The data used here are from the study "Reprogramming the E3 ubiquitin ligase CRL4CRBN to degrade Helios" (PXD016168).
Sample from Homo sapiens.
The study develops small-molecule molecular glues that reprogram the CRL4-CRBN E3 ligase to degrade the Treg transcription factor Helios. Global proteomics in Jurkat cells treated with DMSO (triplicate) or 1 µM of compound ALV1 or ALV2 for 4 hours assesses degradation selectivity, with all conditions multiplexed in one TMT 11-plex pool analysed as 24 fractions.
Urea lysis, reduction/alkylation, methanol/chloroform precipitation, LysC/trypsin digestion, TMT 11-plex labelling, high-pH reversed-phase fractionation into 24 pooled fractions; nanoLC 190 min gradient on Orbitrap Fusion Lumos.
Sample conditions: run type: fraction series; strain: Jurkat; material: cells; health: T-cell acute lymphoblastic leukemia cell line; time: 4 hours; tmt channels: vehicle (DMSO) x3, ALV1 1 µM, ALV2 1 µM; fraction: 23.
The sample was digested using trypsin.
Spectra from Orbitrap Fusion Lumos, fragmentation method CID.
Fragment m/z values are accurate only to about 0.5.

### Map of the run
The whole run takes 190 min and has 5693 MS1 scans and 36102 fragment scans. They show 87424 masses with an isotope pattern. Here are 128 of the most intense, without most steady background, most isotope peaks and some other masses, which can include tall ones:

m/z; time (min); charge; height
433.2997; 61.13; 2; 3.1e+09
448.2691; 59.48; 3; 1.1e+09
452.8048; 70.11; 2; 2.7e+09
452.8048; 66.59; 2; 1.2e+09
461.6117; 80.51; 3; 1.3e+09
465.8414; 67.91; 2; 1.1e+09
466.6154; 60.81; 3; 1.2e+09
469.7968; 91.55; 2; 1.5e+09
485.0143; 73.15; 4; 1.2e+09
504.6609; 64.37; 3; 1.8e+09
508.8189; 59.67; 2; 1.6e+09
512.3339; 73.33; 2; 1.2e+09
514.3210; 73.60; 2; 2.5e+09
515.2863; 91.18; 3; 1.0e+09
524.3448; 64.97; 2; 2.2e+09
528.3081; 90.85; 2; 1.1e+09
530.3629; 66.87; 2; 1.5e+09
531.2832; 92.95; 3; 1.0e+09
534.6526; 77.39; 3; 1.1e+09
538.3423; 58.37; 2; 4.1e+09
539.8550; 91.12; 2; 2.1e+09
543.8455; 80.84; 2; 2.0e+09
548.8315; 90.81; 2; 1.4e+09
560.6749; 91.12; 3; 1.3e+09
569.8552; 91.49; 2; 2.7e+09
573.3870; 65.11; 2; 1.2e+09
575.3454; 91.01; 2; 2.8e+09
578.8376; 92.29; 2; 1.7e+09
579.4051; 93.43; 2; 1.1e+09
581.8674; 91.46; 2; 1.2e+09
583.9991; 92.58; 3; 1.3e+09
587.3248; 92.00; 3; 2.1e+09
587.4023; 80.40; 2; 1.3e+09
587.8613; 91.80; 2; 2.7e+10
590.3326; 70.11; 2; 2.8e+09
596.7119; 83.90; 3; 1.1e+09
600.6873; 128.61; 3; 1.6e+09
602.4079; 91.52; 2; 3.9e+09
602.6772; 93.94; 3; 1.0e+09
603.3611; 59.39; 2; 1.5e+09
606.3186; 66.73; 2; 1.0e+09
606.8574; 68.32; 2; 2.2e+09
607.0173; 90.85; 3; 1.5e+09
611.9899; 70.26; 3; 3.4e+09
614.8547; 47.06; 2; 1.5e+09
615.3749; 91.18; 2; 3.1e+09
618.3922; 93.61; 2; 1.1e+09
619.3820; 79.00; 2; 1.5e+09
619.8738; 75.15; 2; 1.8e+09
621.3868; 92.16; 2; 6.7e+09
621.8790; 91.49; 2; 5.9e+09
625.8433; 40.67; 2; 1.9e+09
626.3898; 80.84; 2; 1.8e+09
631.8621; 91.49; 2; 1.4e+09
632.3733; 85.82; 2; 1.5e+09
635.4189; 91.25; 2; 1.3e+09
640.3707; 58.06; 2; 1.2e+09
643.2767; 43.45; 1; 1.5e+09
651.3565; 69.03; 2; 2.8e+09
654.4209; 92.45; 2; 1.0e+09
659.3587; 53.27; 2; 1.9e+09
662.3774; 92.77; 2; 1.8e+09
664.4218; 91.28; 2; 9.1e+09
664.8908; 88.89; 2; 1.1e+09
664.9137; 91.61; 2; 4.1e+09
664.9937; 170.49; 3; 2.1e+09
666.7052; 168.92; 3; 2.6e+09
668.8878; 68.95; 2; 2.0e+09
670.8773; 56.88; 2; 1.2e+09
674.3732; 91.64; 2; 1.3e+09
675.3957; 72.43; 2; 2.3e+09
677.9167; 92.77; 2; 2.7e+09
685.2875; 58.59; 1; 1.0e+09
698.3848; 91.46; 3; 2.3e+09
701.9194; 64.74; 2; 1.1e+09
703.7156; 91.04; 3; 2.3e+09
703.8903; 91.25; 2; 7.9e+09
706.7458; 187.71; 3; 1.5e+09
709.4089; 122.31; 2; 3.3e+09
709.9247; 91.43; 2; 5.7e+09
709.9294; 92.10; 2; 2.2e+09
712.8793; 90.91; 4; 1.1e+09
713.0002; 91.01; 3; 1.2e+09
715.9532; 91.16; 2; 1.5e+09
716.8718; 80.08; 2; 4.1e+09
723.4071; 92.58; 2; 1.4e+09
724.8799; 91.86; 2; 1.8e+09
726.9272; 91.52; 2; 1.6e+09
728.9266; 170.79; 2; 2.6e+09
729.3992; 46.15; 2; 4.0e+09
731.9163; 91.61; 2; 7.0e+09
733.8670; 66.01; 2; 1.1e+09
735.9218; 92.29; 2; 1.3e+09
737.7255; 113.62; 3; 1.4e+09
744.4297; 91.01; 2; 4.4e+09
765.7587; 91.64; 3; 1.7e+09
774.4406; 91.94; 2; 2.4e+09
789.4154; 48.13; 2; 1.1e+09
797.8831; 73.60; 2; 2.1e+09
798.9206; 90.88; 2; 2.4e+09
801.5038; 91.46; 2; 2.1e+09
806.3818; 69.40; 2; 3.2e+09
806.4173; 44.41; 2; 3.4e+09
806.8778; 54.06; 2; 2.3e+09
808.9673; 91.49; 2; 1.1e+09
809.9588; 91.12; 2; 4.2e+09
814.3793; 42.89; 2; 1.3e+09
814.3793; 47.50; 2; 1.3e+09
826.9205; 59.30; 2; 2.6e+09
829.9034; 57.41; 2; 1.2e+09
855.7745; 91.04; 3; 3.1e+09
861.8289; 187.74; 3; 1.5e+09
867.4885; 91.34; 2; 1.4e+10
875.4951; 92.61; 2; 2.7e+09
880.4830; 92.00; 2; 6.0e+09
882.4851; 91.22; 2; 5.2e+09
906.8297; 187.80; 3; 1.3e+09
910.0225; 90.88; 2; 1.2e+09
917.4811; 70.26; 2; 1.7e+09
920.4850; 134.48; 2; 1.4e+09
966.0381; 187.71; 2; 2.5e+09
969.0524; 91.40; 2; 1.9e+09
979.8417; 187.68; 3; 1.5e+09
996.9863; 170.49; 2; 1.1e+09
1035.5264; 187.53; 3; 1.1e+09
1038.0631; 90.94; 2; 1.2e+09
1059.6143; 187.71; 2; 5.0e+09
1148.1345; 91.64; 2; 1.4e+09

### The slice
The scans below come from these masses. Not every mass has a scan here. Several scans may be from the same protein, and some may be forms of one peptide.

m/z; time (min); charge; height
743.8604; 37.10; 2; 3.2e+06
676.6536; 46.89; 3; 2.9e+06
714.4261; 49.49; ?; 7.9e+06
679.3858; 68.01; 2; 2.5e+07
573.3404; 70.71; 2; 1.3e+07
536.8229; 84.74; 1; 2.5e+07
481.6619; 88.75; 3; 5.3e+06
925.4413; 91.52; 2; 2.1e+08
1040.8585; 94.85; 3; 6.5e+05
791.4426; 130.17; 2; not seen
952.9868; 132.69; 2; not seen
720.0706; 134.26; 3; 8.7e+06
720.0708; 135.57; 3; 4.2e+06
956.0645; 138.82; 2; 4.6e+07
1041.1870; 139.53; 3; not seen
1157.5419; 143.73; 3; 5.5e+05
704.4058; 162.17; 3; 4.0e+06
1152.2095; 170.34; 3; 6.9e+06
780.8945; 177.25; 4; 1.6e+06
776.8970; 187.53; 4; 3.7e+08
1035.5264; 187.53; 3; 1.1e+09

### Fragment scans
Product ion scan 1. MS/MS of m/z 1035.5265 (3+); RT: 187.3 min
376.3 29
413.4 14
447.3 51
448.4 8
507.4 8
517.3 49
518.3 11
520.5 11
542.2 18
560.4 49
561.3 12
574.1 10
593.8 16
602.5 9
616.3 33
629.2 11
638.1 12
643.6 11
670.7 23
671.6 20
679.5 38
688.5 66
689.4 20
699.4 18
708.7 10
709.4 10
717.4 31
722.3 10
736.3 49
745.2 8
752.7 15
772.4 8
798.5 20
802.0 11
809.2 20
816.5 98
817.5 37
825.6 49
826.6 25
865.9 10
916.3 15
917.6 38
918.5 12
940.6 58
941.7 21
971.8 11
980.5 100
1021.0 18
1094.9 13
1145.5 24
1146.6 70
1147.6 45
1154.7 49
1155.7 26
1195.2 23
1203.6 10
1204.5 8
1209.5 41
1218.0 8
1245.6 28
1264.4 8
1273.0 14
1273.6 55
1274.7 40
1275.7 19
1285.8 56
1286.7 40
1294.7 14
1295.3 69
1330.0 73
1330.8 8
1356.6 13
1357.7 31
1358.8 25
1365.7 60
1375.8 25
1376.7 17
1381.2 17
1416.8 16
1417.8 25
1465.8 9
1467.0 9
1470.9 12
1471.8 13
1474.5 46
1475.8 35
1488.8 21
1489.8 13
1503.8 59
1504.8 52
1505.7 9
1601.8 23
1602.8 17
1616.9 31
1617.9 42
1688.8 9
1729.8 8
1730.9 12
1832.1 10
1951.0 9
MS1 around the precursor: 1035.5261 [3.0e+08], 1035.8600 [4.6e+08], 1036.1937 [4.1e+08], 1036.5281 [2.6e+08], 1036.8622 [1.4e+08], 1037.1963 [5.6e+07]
Peptide call: [+229.1629]-DGDVTVTNDGATILSMMDVDHQIAK[+229.1629] (secure, 99%)
Protein: T-complex protein 1 subunit epsilon (CCT5, P48643)
What each peak is: {"y1+": 376.3, "y2+": 447.3, "y3+": 560.4, "y4+": 688.5, "y5+": 825.6, "y5++": 413.4, "y6+": 940.6, "y7++": 520.5, "y8+": 1154.7, "y9+": 1285.8, "y9++": 643.6, "y10+": 1416.8, "y11+": 1503.8, "y11++": 752.7, "y12+": 1616.9, "y12++": 809.2, "y13+": 1729.8, "y13++": 865.9, "y14++": 916.3, "y16++": 980.5, "y18++": 1094.9, "y19++": 1145.5, "y21++": 1245.6, "y22++": 1294.7, "b3+": 517.3, "b4+": 616.3, "b5+": 717.4, "b6+": 816.5, "b7+": 917.6, "b9+": 1146.6, "b10+": 1203.6, "b10++": 602.5, "b12+": 1375.8, "b13+": 1488.8, "b13++": 745.2, "b14+": 1601.8, "b15+": 1688.8, "b17+": 1951.0, "b21++": 1209.5, "b23++": 1330.0, "b5-H2O+": 699.4, "b6-H2O+": 798.5, "b12-H2O+": 1357.7, "b12-H2O++": 679.5, "b13-NH3+": 1471.8, "y2+ isotope": 448.4, "b3+ isotope": 518.3, "y3+ isotope": 561.3, "y4+ isotope": 689.4, "b6+ isotope": 817.5, "y5+ isotope": 826.6, "b7+ isotope": 918.5, "y6+ isotope": 941.7, "b9+ isotope": 1147.6, "y8+ isotope": 1155.7, "b10+ isotope": 1204.5, "y9+ isotope": 1286.7, "b12-H2O+ isotope": 1358.8, "b12+ isotope": 1376.7, "b13+ isotope": 1489.8, "y11+ isotope": 1504.8, "b14+ isotope": 1602.8}

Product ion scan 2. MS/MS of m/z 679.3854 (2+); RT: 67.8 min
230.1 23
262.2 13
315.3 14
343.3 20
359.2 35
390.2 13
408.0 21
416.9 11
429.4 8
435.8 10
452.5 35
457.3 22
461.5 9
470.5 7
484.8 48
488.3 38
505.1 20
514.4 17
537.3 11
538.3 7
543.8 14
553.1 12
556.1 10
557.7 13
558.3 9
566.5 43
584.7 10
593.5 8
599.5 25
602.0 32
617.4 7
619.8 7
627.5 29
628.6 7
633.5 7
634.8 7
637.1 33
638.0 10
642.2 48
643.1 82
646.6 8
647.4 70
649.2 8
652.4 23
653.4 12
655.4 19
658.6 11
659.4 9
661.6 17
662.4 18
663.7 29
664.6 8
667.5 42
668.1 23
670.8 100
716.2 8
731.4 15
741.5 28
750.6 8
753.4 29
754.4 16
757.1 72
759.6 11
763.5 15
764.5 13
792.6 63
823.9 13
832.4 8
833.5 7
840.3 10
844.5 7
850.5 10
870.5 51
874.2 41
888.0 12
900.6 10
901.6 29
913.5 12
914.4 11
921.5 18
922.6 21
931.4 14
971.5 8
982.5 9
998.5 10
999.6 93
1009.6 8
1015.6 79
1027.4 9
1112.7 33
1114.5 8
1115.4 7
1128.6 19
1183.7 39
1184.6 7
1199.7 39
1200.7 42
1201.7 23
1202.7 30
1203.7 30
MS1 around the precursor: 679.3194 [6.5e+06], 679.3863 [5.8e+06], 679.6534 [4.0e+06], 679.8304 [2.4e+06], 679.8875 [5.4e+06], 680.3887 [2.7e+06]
Peptide call: [+229.1629]-LNGLNEEIAR (secure, 99%)
Protein: Kinetochore protein NDC80 homolog (NDC80, O14777)
What each peak is: {"y3+": 359.2, "y4+": 488.3, "y5+": 617.4, "y6+": 731.4, "y7+": 844.5, "y8+": 901.6, "y9+": 1015.6, "b1+": 343.3, "b2+": 457.3, "b3+": 514.4, "b4+": 627.5, "b5+": 741.5, "b6+": 870.5, "b7+": 999.6, "b8+": 1112.7, "b9+": 1183.7, "b7-NH3+": 982.5, "a1+": 315.3, "a2+": 429.4, "a4+": 599.5, "p-H2O++": 670.8, "b4+ isotope": 628.6, "b9+ isotope": 1184.6}

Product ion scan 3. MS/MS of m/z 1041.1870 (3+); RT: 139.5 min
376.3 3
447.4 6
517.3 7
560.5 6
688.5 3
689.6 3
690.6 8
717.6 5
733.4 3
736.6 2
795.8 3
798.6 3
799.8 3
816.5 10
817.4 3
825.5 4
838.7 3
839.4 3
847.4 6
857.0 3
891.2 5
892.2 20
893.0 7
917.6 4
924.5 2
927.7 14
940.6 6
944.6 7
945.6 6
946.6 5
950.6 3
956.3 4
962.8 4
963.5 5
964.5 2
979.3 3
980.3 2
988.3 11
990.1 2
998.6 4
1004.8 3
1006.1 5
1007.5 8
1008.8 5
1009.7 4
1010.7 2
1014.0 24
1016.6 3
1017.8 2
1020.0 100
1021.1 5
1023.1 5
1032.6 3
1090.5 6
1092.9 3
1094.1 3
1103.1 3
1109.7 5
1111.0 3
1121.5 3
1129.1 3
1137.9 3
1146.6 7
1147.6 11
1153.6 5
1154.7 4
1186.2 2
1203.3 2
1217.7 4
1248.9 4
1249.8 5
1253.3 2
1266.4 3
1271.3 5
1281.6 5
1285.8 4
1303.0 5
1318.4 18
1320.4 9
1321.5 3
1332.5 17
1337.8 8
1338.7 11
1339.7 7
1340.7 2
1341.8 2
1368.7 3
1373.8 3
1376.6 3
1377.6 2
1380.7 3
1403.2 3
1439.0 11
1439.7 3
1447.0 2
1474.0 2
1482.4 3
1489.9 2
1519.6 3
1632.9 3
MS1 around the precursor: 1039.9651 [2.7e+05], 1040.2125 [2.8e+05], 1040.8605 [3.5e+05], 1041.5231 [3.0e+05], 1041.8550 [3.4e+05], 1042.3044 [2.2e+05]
Relative to scan 1, the neutral mass is about 16.98 Da heavier. Recurring here: scan 1's b7+, y1+, y2+, y3+, y4+, y5+, y6+ and y9+. Shifted by that mass, divided by the ion's charge: that scan's b21++ to 1217.7, y18++ to 1103.1, y19++ to 1153.6.
Peptide call: [+229.1629]-DGDVTVTN[+0.9840]DGATILSM[+15.9949]MDVDHQIAK[+229.1629] (favoured, 65%) / [+229.1629]-DGDVTVTN[+0.9840]DGATILSMM[+15.9949]DVDHQIAK[+229.1629] (outside chance, 25%)
Protein: T-complex protein 1 subunit epsilon (CCT5, P48643)
What each peak is for the leading candidate: {"y1+": 376.3, "y2+": 447.4, "y3+": 560.5, "y4+": 688.5, "y5+": 825.5, "y6+": 940.6, "y9+": 1285.8, "y12+": 1632.9, "y16++": 988.3, "y18++": 1103.1, "y19++": 1153.6, "b3+": 517.3, "b6+": 816.5, "b7+": 917.6, "b8+": 1032.6, "b9+": 1147.6, "b12+": 1376.6, "b13+": 1489.9, "b21++": 1217.7, "b22++": 1281.6, "b24++": 1373.8, "b6+ isotope": 817.4, "b12+ isotope": 1377.6}

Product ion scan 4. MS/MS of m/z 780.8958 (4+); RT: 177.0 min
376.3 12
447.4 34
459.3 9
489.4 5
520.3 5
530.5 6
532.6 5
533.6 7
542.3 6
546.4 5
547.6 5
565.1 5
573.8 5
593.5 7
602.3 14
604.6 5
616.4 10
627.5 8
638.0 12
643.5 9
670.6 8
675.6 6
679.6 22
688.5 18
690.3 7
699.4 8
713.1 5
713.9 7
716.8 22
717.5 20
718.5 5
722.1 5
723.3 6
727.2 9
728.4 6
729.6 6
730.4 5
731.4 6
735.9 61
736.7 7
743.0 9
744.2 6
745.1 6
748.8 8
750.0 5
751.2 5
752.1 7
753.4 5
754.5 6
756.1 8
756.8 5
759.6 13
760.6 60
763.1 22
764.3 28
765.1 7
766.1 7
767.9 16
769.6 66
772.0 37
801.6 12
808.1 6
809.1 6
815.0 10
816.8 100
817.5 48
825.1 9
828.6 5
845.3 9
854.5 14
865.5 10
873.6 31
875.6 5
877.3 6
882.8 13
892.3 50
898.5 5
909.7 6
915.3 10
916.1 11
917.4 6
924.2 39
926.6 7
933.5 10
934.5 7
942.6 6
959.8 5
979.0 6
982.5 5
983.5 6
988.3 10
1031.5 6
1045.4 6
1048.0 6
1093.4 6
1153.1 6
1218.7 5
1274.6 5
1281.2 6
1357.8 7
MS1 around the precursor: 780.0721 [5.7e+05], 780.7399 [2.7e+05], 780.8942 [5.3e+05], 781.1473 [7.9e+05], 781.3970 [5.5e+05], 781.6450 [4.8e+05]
Against scan 1, the neutral mass is about 16.00 Da heavier. The peaks in common include that scan's b4+, b5+, b7+, b10++, y1+, y2+, y4+ and y9++. Moved by the same mass, divided by the ion's charge: scan 1's y11++ to 760.6, y12++ to 816.8, y13++ to 873.6, y14++ to 924.2, y16++ to 988.3.
Peptide call: [+229.1629]-DGDVTVTNDGATILSM[+15.9949]MDVDHQIAK[+229.1629] (favoured, 65%) / [+229.1629]-DGDVTVTNDGATILSMM[+15.9949]DVDHQIAK[+229.1629] (outside chance, 30%)
Protein: T-complex protein 1 subunit epsilon (CCT5, P48643)
What each peak is for the leading candidate: {"y1+": 376.3, "y2+": 447.4, "y4+": 688.5, "y9++": 643.5, "y10++": 716.8, "y11++": 760.6, "y12++": 816.8, "y13++": 873.6, "y14++": 924.2, "y15++": 959.8, "y16++": 988.3, "y19++": 1153.1, "b4+": 616.4, "b5+": 717.5, "b7+": 917.4, "b8+": 1031.5, "b10++": 602.3, "b11+": 1274.6, "b11++": 638.0, "b14++": 801.6, "b15++": 845.3, "b22++": 1281.2, "y4-H2O+": 670.6, "b5-H2O+": 699.4, "b12-H2O++": 679.6, "b13-H2O++": 735.9, "b5+ isotope": 718.5}

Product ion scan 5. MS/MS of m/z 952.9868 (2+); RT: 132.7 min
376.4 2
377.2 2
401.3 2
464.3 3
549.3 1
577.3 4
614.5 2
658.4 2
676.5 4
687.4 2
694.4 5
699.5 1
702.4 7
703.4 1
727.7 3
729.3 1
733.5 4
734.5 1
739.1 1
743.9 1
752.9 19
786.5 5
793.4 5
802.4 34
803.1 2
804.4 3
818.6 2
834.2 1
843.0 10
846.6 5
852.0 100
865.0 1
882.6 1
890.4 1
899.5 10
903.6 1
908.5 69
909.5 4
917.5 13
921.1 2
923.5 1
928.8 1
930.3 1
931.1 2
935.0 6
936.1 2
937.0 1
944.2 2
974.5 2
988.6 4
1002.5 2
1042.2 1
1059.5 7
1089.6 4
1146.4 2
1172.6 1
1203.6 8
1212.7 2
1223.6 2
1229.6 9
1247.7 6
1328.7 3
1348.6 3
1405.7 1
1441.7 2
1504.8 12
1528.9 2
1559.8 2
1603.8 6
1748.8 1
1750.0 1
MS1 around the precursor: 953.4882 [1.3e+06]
Peptide call: [+229.1629]-SQDDEIGDGTTGVVVLA (secure, 99%)
Protein: T-complex protein 1 subunit epsilon (CCT5, P48643)
What each peak is: {"y4+": 401.3, "y11+": 988.6, "b5+": 804.4, "b6+": 917.5, "b8+": 1089.6, "b10+": 1247.7, "b11+": 1348.6, "b12+": 1405.7, "b13+": 1504.8, "b14+": 1603.8, "b5-H2O+": 786.5, "b6-H2O+": 899.5, "b10-H2O+": 1229.6, "p-H2O++": 944.2}

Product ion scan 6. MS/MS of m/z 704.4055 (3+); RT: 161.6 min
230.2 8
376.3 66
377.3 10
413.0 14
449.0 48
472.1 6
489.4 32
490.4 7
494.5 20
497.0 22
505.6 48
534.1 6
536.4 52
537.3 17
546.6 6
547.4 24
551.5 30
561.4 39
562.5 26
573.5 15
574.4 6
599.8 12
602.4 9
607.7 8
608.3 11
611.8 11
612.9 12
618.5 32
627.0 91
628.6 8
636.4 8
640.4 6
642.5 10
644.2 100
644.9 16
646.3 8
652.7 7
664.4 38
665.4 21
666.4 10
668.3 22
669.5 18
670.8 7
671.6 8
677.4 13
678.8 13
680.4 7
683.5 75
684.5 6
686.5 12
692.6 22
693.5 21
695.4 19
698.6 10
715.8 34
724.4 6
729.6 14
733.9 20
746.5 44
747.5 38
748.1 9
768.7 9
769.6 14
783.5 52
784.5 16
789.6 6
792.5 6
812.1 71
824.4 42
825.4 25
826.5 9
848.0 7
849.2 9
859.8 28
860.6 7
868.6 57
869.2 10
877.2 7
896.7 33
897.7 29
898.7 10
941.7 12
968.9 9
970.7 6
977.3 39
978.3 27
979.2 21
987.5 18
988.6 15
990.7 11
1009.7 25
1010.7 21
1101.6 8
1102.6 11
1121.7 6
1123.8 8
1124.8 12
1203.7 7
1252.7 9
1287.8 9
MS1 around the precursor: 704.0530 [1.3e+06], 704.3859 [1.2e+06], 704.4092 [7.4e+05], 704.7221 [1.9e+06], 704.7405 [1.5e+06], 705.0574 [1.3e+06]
Peptide call: [+229.1629]-EK[+229.1629]FEEMIQQ[+0.9840]IK[+229.1629] (secure, 98%)
Protein: T-complex protein 1 subunit epsilon (CCT5, P48643)
What each peak is: {"y1+": 376.3, "y2+": 489.4, "y3+": 618.5, "y4+": 746.5, "y6+": 990.7, "y10++": 877.2, "b4++": 497.0, "b5+": 1121.7, "b5++": 561.4, "b6+": 1252.7, "b6++": 627.0, "b7++": 683.5, "b9++": 812.1, "b10++": 868.6, "y1+ isotope": 377.3, "y2+ isotope": 490.4}

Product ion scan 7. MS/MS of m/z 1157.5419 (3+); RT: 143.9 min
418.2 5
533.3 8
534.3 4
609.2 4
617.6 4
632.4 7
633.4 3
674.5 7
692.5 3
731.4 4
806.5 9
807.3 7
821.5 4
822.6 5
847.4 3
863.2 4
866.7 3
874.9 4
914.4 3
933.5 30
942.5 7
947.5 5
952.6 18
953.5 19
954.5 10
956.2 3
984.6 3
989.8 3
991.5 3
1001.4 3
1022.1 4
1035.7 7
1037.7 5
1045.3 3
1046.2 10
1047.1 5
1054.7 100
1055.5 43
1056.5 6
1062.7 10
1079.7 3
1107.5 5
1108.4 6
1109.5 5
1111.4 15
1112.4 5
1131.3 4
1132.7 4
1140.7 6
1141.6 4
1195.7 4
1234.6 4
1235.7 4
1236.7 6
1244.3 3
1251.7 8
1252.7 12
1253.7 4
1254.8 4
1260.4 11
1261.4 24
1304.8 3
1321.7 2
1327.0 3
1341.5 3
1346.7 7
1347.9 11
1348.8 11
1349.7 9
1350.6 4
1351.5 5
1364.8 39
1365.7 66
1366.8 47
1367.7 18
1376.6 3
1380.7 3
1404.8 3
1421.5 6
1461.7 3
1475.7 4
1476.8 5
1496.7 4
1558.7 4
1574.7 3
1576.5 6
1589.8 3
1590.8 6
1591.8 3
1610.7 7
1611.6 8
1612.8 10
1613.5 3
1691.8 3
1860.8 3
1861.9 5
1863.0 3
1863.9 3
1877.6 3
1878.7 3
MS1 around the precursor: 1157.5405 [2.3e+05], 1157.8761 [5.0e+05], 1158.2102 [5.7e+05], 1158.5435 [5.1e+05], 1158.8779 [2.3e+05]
Peptide call: [+229.1629]-YALDEMPTTLPQGTINM[+15.9949]NQC[+57.0215]TDVVDGEGR (secure, 99%)
Protein: Myosin phosphatase Rho-interacting protein (MPRIP, Q6WCQ1)
What each peak is: {"y4+": 418.2, "y5+": 533.3, "y6+": 632.4, "y7+": 731.4, "y9+": 947.5, "y10+": 1107.5, "y12+": 1349.7, "y13+": 1496.7, "y14+": 1610.7, "y23++": 1260.4, "b4+": 692.5, "b5+": 821.5, "b6+": 952.6, "b9+": 1251.7, "b10+": 1364.8, "b12+": 1589.8, "b10-H2O+": 1346.7, "y5+ isotope": 534.3, "y6+ isotope": 633.4, "y12+ isotope": 1350.6}

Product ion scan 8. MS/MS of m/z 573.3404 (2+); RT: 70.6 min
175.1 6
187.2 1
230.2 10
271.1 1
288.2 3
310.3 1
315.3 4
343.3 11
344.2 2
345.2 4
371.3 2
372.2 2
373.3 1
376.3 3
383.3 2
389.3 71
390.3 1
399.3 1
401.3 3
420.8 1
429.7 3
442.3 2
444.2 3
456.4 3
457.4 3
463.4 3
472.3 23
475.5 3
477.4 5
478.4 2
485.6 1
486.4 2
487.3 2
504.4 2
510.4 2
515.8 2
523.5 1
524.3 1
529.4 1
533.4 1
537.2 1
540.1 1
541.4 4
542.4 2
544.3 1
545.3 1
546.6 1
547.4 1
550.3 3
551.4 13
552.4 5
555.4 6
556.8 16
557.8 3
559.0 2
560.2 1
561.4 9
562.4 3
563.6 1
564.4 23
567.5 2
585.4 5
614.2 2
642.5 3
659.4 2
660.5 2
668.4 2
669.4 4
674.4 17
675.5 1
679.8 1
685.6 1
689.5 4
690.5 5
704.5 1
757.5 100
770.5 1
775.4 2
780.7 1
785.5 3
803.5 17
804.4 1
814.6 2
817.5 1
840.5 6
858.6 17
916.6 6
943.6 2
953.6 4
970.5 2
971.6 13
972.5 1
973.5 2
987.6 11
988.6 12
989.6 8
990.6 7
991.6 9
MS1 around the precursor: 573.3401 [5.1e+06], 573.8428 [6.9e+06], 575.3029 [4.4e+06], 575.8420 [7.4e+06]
Peptide call: [+229.1629]-IEIGDTIR (secure, 99%)
Protein: CST complex subunit STN1 (STN1, Q9H668)
What each peak is: {"y1+": 175.1, "y2+": 288.2, "y3+": 389.3, "y5+": 561.4, "y6+": 674.4, "y7+": 803.5, "b1+": 343.3, "b2+": 472.3, "b3+": 585.4, "b4+": 642.5, "b5+": 757.5, "b6+": 858.6, "b7+": 971.6, "y3-H2O+": 371.3, "y7-H2O+": 785.5, "b3-H2O+": 567.5, "b6-H2O+": 840.5, "b7-H2O+": 953.6, "a1+": 315.3, "p-H2O++": 564.4, "y3+ isotope": 390.3, "y5+ isotope": 562.4, "y6+ isotope": 675.5, "y7+ isotope": 804.4, "b7+ isotope": 972.5}

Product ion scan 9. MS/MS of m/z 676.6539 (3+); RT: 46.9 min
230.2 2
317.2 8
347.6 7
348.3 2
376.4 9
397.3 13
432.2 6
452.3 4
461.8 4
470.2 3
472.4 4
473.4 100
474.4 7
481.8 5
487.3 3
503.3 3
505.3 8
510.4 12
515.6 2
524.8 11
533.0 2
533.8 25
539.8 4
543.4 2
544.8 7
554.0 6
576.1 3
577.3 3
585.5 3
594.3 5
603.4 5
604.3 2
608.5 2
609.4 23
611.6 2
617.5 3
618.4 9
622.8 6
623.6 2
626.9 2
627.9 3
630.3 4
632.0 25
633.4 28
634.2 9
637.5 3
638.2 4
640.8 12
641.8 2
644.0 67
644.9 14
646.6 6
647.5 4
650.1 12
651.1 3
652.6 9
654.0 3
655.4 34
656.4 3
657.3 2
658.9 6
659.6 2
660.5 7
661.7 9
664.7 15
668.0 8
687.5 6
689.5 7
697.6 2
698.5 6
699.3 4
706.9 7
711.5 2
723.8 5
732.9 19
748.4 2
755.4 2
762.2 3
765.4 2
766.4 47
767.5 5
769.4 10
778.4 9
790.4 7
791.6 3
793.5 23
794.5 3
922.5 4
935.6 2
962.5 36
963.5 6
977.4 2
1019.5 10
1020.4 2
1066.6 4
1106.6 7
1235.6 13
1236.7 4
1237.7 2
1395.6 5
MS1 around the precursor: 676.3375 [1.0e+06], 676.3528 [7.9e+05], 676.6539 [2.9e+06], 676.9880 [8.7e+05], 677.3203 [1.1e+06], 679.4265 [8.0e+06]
Peptide call: [+229.1629]-EDEYPVGSEC[+57.0215]C[+57.0215]PK[+229.1629] (secure, 99%)
Protein: Tumor necrosis factor receptor superfamily member 14 (TNFRSF14, Q92956)
What each peak is: {"y1+": 376.4, "y2+": 473.4, "y3+": 633.4, "y3++": 317.2, "y4+": 793.5, "y4++": 397.3, "y5+": 922.5, "y6++": 505.3, "y7+": 1066.6, "y7++": 533.8, "y9++": 632.0, "b3+": 603.4, "b4+": 766.4, "b6+": 962.5, "b6++": 481.8, "b7+": 1019.5, "b7++": 510.4, "b8+": 1106.6, "b8++": 554.0, "b9+": 1235.6, "b9++": 618.4, "b10+": 1395.6, "b10++": 698.5, "y7-H2O++": 524.8, "b9-H2O++": 609.4, "b3+ isotope": 604.3, "y3+ isotope": 634.2, "b4+ isotope": 767.5, "y4+ isotope": 794.5, "b6+ isotope": 963.5, "b7+ isotope": 1020.4, "b9+ isotope": 1236.7}

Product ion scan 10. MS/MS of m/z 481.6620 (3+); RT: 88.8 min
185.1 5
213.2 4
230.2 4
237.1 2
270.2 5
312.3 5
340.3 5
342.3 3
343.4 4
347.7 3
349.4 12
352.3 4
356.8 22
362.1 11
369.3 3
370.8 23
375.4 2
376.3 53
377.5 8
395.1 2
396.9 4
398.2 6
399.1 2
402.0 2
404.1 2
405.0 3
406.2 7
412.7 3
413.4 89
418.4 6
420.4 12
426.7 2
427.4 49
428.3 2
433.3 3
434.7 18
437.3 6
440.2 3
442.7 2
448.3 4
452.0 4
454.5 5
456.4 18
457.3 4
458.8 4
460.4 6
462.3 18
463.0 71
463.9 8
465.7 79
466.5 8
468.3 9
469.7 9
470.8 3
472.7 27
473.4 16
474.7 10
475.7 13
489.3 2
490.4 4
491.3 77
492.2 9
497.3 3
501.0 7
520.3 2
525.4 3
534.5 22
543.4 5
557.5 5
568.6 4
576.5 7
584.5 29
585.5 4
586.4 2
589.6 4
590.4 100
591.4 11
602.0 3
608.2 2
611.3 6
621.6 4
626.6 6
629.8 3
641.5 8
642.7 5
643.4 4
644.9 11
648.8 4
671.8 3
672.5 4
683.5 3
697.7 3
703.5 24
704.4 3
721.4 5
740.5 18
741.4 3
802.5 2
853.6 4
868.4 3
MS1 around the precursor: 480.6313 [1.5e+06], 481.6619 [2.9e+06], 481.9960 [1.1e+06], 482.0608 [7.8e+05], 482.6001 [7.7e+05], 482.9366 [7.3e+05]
Peptide call: LIK[+229.1629]GVIVDK[+229.1629] (secure, 98%)
Protein: T-complex protein 1 subunit epsilon (CCT5, P48643)
What each peak is: {"y1+": 376.3, "y2+": 491.3, "y3+": 590.4, "y4+": 703.5, "y5+": 802.5, "b3+": 584.5, "b4+": 641.5, "b5+": 740.5, "b5++": 370.8, "b6+": 853.6, "b6++": 427.4, "b8++": 534.5, "y2-H2O+": 473.4, "p-H2O+++": 475.7, "y1+ isotope": 377.5, "y2+ isotope": 492.2, "b3+ isotope": 585.5, "y3+ isotope": 591.4, "y4+ isotope": 704.4, "b5+ isotope": 741.4}

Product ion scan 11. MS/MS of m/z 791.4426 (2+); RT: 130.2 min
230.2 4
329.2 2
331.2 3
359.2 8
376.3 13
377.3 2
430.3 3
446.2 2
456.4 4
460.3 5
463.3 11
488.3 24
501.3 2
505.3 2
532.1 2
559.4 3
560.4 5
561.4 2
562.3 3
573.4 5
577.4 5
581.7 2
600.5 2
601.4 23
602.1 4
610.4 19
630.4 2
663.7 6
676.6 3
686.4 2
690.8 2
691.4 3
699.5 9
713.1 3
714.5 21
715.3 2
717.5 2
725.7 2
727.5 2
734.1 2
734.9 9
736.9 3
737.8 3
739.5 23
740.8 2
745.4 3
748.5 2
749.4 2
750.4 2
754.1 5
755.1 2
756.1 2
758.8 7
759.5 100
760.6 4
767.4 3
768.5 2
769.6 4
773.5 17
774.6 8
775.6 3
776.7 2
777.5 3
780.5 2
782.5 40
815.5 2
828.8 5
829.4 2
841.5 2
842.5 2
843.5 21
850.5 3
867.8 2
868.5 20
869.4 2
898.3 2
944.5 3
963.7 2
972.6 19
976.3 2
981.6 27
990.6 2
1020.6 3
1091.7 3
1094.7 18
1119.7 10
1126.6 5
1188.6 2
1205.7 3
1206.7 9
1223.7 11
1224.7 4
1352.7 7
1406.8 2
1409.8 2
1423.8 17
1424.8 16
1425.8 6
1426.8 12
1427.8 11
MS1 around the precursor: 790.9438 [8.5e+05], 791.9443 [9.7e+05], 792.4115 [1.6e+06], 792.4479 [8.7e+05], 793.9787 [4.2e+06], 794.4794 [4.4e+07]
Peptide call: [+229.1629]-EQ[+0.9840]ILEEFSK[+229.1629] (secure, 99%)
Protein: Heterogeneous nuclear ribonucleoprotein Q (SYNCRIP, O60506)
What each peak is: {"y1+": 376.3, "y2+": 463.3, "y3+": 610.4, "y4+": 739.5, "y5+": 868.5, "y6+": 981.6, "y7+": 1094.7, "y8+": 1223.7, "b1+": 359.2, "b2+": 488.3, "b3+": 601.4, "b4+": 714.5, "b5+": 843.5, "b6+": 972.6, "b7+": 1119.7, "b8+": 1206.7, "y5-H2O+": 850.5, "y6-H2O+": 963.7, "y8-H2O+": 1205.7, "a1+": 331.2, "a2+": 460.3, "a3+": 573.4, "a5+": 815.5, "a7+": 1091.7, "p-H2O++": 782.5, "y1+ isotope": 377.3, "b4+ isotope": 715.3, "y5+ isotope": 869.4, "y8+ isotope": 1224.7}

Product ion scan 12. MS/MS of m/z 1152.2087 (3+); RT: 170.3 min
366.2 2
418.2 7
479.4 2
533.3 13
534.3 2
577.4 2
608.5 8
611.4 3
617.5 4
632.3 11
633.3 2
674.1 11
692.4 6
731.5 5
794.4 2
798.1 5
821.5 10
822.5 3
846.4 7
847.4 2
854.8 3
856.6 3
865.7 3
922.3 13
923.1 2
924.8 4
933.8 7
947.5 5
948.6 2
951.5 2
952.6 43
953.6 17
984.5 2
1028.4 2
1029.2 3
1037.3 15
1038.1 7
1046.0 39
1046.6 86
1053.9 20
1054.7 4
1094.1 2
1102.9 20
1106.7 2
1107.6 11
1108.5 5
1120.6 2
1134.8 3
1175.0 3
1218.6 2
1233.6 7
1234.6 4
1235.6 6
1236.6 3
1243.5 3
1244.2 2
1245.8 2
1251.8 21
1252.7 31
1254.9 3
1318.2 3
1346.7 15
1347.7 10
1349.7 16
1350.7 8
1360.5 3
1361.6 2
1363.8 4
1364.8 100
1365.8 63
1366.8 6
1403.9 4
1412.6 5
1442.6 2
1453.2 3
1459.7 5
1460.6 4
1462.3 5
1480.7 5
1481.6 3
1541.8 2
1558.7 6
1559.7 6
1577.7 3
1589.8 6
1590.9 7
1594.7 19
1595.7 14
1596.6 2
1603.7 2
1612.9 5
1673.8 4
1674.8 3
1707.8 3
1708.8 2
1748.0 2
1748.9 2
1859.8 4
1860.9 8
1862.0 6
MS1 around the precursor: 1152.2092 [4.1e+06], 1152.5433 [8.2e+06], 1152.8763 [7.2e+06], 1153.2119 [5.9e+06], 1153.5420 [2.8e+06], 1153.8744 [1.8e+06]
Relative to scan 7, the neutral mass is about 16.00 Da lighter. Recurring here: scan 7's b12+, y4+, y5+, y6+, y7+, y9+, y10+ and y12+. Moved by the same mass: scan 7's y13+ to 1480.7, y14+ to 1594.7.
Peptide call: [+229.1629]-YALDEMPTTLPQGTINMNQC[+57.0215]TDVVDGEGR (secure, 99%)
Protein: Myosin phosphatase Rho-interacting protein (MPRIP, Q6WCQ1)
What each peak is: {"y4+": 418.2, "y5+": 533.3, "y6+": 632.3, "y7+": 731.5, "y8+": 846.4, "y9+": 947.5, "y10+": 1107.6, "y11+": 1235.6, "y12+": 1349.7, "y13+": 1480.7, "y14+": 1594.7, "y14++": 798.1, "y15+": 1707.8, "y19++": 1046.0, "y20++": 1102.9, "b3+": 577.4, "b4+": 692.4, "b5+": 821.5, "b6+": 952.6, "b9+": 1251.8, "b10+": 1364.8, "b12+": 1589.8, "b14+": 1748.0, "b15+": 1860.9, "b17++": 1053.9, "b20++": 1254.9, "y14-NH3+": 1577.7, "b9-H2O+": 1233.6, "b10-H2O+": 1346.7, "b15-H2O++": 922.3, "y5+ isotope": 534.3, "y6+ isotope": 633.3, "b5+ isotope": 822.5, "y8+ isotope": 847.4, "y9+ isotope": 948.6, "b6+ isotope": 953.6, "y10+ isotope": 1108.5, "b9-H2O+ isotope": 1234.6, "y11+ isotope": 1236.6, "b10-H2O+ isotope": 1347.7, "y12+ isotope": 1350.7, "b10+ isotope": 1365.8, "y13+ isotope": 1481.6, "b12+ isotope": 1590.9, "y14+ isotope": 1595.7, "y15+ isotope": 1708.8, "b14+ isotope": 1748.9, "b15+ isotope": 1862.0}

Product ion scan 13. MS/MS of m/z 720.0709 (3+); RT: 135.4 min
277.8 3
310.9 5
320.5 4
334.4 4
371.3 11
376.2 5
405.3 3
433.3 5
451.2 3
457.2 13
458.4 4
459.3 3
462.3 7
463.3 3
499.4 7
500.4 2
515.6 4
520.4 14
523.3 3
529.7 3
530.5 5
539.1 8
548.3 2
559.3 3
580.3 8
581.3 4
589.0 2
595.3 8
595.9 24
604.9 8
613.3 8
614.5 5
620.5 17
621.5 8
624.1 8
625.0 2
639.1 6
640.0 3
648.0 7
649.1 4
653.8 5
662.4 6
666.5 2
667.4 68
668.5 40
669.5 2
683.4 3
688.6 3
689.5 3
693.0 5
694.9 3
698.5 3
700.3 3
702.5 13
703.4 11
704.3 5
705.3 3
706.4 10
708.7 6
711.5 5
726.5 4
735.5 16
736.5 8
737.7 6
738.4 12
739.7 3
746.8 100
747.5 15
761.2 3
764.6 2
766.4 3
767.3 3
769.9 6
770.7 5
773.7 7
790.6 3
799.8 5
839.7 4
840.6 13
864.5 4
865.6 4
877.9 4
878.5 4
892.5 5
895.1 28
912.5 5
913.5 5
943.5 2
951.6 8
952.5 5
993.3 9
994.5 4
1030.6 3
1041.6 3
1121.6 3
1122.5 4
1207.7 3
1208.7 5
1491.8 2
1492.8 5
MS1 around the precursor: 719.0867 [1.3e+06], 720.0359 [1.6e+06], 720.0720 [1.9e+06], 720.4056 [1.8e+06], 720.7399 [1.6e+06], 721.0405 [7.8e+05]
Peptide call: [+229.1629]-INPLPPQQEWINQPVR (secure, 99%)
Protein: Friend leukemia integration 1 transcription factor (FLI1, Q01543)
What each peak is: {"y3+": 371.3, "y4+": 499.4, "y5+": 613.3, "y6+": 726.5, "y7+": 912.5, "y8+": 1041.6, "y12+": 1491.8, "y12++": 746.8, "b2+": 457.2, "b4+": 667.4, "b9++": 624.1, "y5-H2O+": 595.3, "y4+ isotope": 500.4}

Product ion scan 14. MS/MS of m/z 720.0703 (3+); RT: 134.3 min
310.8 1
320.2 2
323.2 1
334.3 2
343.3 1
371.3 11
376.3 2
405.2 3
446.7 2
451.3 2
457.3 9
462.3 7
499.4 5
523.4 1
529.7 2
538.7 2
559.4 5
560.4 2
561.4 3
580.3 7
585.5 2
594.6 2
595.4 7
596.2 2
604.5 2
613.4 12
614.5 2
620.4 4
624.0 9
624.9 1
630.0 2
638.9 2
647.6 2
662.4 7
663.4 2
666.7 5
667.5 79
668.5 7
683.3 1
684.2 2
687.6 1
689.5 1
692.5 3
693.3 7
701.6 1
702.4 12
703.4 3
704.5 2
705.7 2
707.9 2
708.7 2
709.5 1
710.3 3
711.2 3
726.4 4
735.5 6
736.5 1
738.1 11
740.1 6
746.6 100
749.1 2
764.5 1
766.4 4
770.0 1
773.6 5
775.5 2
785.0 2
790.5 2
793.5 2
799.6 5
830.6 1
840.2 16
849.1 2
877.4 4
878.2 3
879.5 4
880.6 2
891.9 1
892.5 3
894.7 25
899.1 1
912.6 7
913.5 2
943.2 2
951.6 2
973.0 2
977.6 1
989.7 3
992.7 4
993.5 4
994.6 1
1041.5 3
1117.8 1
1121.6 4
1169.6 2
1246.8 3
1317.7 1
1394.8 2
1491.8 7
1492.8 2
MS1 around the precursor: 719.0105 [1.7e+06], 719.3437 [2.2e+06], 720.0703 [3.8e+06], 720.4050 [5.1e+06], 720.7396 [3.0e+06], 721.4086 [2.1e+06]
The same precursor as scan 13. Shared peaks include scan 13's y3+, y4+, y5+, y6+, y7+, y8+, y12+ and y12++.
Peptide call: [+229.1629]-INPLPPQQEWINQPVR (secure, 99%)
Protein: Friend leukemia integration 1 transcription factor (FLI1, Q01543)
What each peak is: {"y3+": 371.3, "y4+": 499.4, "y5+": 613.4, "y6+": 726.4, "y7+": 912.6, "y8+": 1041.5, "y9+": 1169.6, "y9++": 585.5, "y11+": 1394.8, "y12+": 1491.8, "y12++": 746.6, "b2+": 457.3, "b4+": 667.5, "b7+": 989.7, "b8++": 559.4, "b9+": 1246.8, "b9++": 624.0, "b11++": 773.6, "b13++": 894.7, "b14++": 943.2, "b15++": 992.7, "y5-H2O+": 595.4, "y12-NH3++": 738.1, "y5+ isotope": 614.5, "b4+ isotope": 668.5, "y7+ isotope": 913.5, "y12+ isotope": 1492.8}

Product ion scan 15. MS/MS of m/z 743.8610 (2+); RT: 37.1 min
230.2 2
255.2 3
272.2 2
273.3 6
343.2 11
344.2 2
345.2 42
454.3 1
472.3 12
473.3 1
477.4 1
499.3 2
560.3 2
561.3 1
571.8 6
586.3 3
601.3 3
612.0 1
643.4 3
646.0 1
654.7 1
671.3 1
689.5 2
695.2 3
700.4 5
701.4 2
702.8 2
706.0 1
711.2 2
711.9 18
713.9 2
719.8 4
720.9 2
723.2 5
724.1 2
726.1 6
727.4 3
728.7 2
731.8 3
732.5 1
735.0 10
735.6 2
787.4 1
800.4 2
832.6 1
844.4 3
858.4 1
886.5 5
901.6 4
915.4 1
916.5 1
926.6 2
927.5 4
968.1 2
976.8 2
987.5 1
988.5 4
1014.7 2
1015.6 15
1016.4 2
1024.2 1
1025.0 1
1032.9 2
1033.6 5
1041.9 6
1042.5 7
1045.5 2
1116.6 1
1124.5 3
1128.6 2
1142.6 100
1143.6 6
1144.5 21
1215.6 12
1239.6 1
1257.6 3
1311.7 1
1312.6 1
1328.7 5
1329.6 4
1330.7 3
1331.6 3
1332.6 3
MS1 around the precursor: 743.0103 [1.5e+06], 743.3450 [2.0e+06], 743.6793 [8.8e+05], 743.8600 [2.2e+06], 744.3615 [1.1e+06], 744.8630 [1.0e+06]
Peptide call: [+229.1629]-DPGSGGWEEAPR (secure, 99%)
Protein: TNFAIP3-interacting protein 2 (TNIP2, Q8NFZ5)
What each peak is: {"y2+": 272.2, "y3+": 343.2, "y4+": 472.3, "y5+": 601.3, "y7+": 844.4, "y8+": 901.6, "y9+": 988.5, "y10+": 1045.5, "y11+": 1142.6, "y11++": 571.8, "b1+": 345.2, "b3+": 499.3, "b4+": 586.3, "b5+": 643.4, "b6+": 700.4, "b7+": 886.5, "b8+": 1015.6, "b9+": 1144.5, "b10+": 1215.6, "y2-NH3+": 255.2, "y11-H2O+": 1124.5, "p-H2O++": 735.0, "y4+ isotope": 473.3, "b6+ isotope": 701.4, "b8+ isotope": 1016.4, "y11+ isotope": 1143.6}

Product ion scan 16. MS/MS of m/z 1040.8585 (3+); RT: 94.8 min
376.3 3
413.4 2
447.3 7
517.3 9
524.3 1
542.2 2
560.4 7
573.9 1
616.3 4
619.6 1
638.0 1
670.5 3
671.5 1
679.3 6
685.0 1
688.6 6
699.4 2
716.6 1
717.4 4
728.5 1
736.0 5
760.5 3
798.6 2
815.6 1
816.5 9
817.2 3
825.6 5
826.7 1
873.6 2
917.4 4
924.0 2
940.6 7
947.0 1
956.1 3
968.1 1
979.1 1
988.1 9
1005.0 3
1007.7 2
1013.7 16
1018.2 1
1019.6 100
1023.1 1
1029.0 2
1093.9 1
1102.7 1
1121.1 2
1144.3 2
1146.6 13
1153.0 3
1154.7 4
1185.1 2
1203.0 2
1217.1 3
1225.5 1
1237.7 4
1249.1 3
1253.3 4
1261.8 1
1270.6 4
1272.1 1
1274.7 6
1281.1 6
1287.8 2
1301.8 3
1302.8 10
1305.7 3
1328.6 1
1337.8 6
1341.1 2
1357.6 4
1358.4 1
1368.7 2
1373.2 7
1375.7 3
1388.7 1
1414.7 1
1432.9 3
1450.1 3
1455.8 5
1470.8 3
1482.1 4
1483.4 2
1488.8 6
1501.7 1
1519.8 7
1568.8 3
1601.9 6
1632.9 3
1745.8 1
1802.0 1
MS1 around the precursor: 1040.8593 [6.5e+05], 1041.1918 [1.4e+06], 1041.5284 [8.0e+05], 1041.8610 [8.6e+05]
Against scan 1, this peptide measures about 16.00 Da heavier. Shared peaks include that scan's b13+, b14+, y1+, y2+, y3+, y5+, y6+ and y8+. Shifted by that mass, divided by the ion's charge: scan 1's b21++ to 1217.1, b23++ to 1337.8, y9+ to 1301.8, y10+ to 1432.9, y11+ to 1519.8.
Peptide call: [+229.1629]-DGDVTVTNDGATILSMM[+15.9949]DVDHQIAK[+229.1629] (probable, 90%) / [+229.1629]-DGDVTVTNDGATILSM[+15.9949]MDVDHQIAK[+229.1629] (outside chance, 10%)
Protein: T-complex protein 1 subunit epsilon (CCT5, P48643)
What each peak is for the leading candidate: {"y1+": 376.3, "y2+": 447.3, "y3+": 560.4, "y5+": 825.6, "y6+": 940.6, "y8+": 1154.7, "y9+": 1301.8, "y10+": 1432.9, "y11+": 1519.8, "y11++": 760.5, "y12+": 1632.9, "y12++": 817.2, "y16++": 988.1, "y19++": 1153.0, "y21++": 1253.3, "y22++": 1302.8, "b3+": 517.3, "b4+": 616.3, "b5+": 717.4, "b6+": 816.5, "b7+": 917.4, "b9+": 1146.6, "b11+": 1274.7, "b12+": 1375.7, "b13+": 1488.8, "b14+": 1601.9, "b21++": 1217.1, "b22++": 1281.1, "b23++": 1337.8, "b24++": 1373.2, "y4-H2O+": 670.5, "b8-H2O+": 1013.7, "b13-H2O+": 1470.8, "y4-H2O+ isotope": 671.5, "y5+ isotope": 826.7}

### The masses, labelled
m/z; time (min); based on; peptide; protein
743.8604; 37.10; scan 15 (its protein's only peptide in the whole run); [+229.1629]-DPGSGGWEEAPR; TNIP2 (rests on one peptide)
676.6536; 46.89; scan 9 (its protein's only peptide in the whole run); [+229.1629]-EDEYPVGSEC[+57.0215]C[+57.0215]PK[+229.1629]; TNFRSF14 (rests on one peptide)
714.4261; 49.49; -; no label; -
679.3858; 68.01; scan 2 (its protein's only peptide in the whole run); [+229.1629]-LNGLNEEIAR; NDC80 (rests on one peptide)
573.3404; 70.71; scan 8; [+229.1629]-IEIGDTIR; STN1
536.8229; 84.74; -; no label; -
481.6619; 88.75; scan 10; LIK[+229.1629]GVIVDK[+229.1629]; CCT5
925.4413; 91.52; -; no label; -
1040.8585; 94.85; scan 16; [+229.1629]-DGDVTVTNDGATILSMM[+15.9949]DVDHQIAK[+229.1629] (site uncertain); CCT5
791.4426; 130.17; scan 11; [+229.1629]-EQ[+0.9840]ILEEFSK[+229.1629]; SYNCRIP
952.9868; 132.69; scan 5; [+229.1629]-SQDDEIGDGTTGVVVLA; CCT5
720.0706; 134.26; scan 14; [+229.1629]-INPLPPQQEWINQPVR; FLI1
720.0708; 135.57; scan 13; [+229.1629]-INPLPPQQEWINQPVR; FLI1
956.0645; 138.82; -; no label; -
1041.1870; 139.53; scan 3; [+229.1629]-DGDVTVTN[+0.9840]DGATILSM[+15.9949]MDVDHQIAK[+229.1629] (site uncertain); CCT5
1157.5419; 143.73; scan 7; [+229.1629]-YALDEMPTTLPQGTINM[+15.9949]NQC[+57.0215]TDVVDGEGR; MPRIP
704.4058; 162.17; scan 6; [+229.1629]-EK[+229.1629]FEEMIQQ[+0.9840]IK[+229.1629]; CCT5
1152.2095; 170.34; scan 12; [+229.1629]-YALDEMPTTLPQGTINMNQC[+57.0215]TDVVDGEGR; MPRIP
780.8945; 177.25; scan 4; [+229.1629]-DGDVTVTNDGATILSM[+15.9949]MDVDHQIAK[+229.1629] (site uncertain); CCT5
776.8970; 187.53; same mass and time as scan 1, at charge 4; [+229.1629]-DGDVTVTNDGATILSMMDVDHQIAK[+229.1629]; CCT5
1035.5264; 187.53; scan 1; [+229.1629]-DGDVTVTNDGATILSMMDVDHQIAK[+229.1629]; CCT5

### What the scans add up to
- Scans 1, 3, 4, 5, 6, 10 and 16: 4 peptides of T-complex protein 1 subunit epsilon (CCT5, P48643). These scans cover residues 65-89, 97-113, 224-232 and 283-293 of its 541 residues.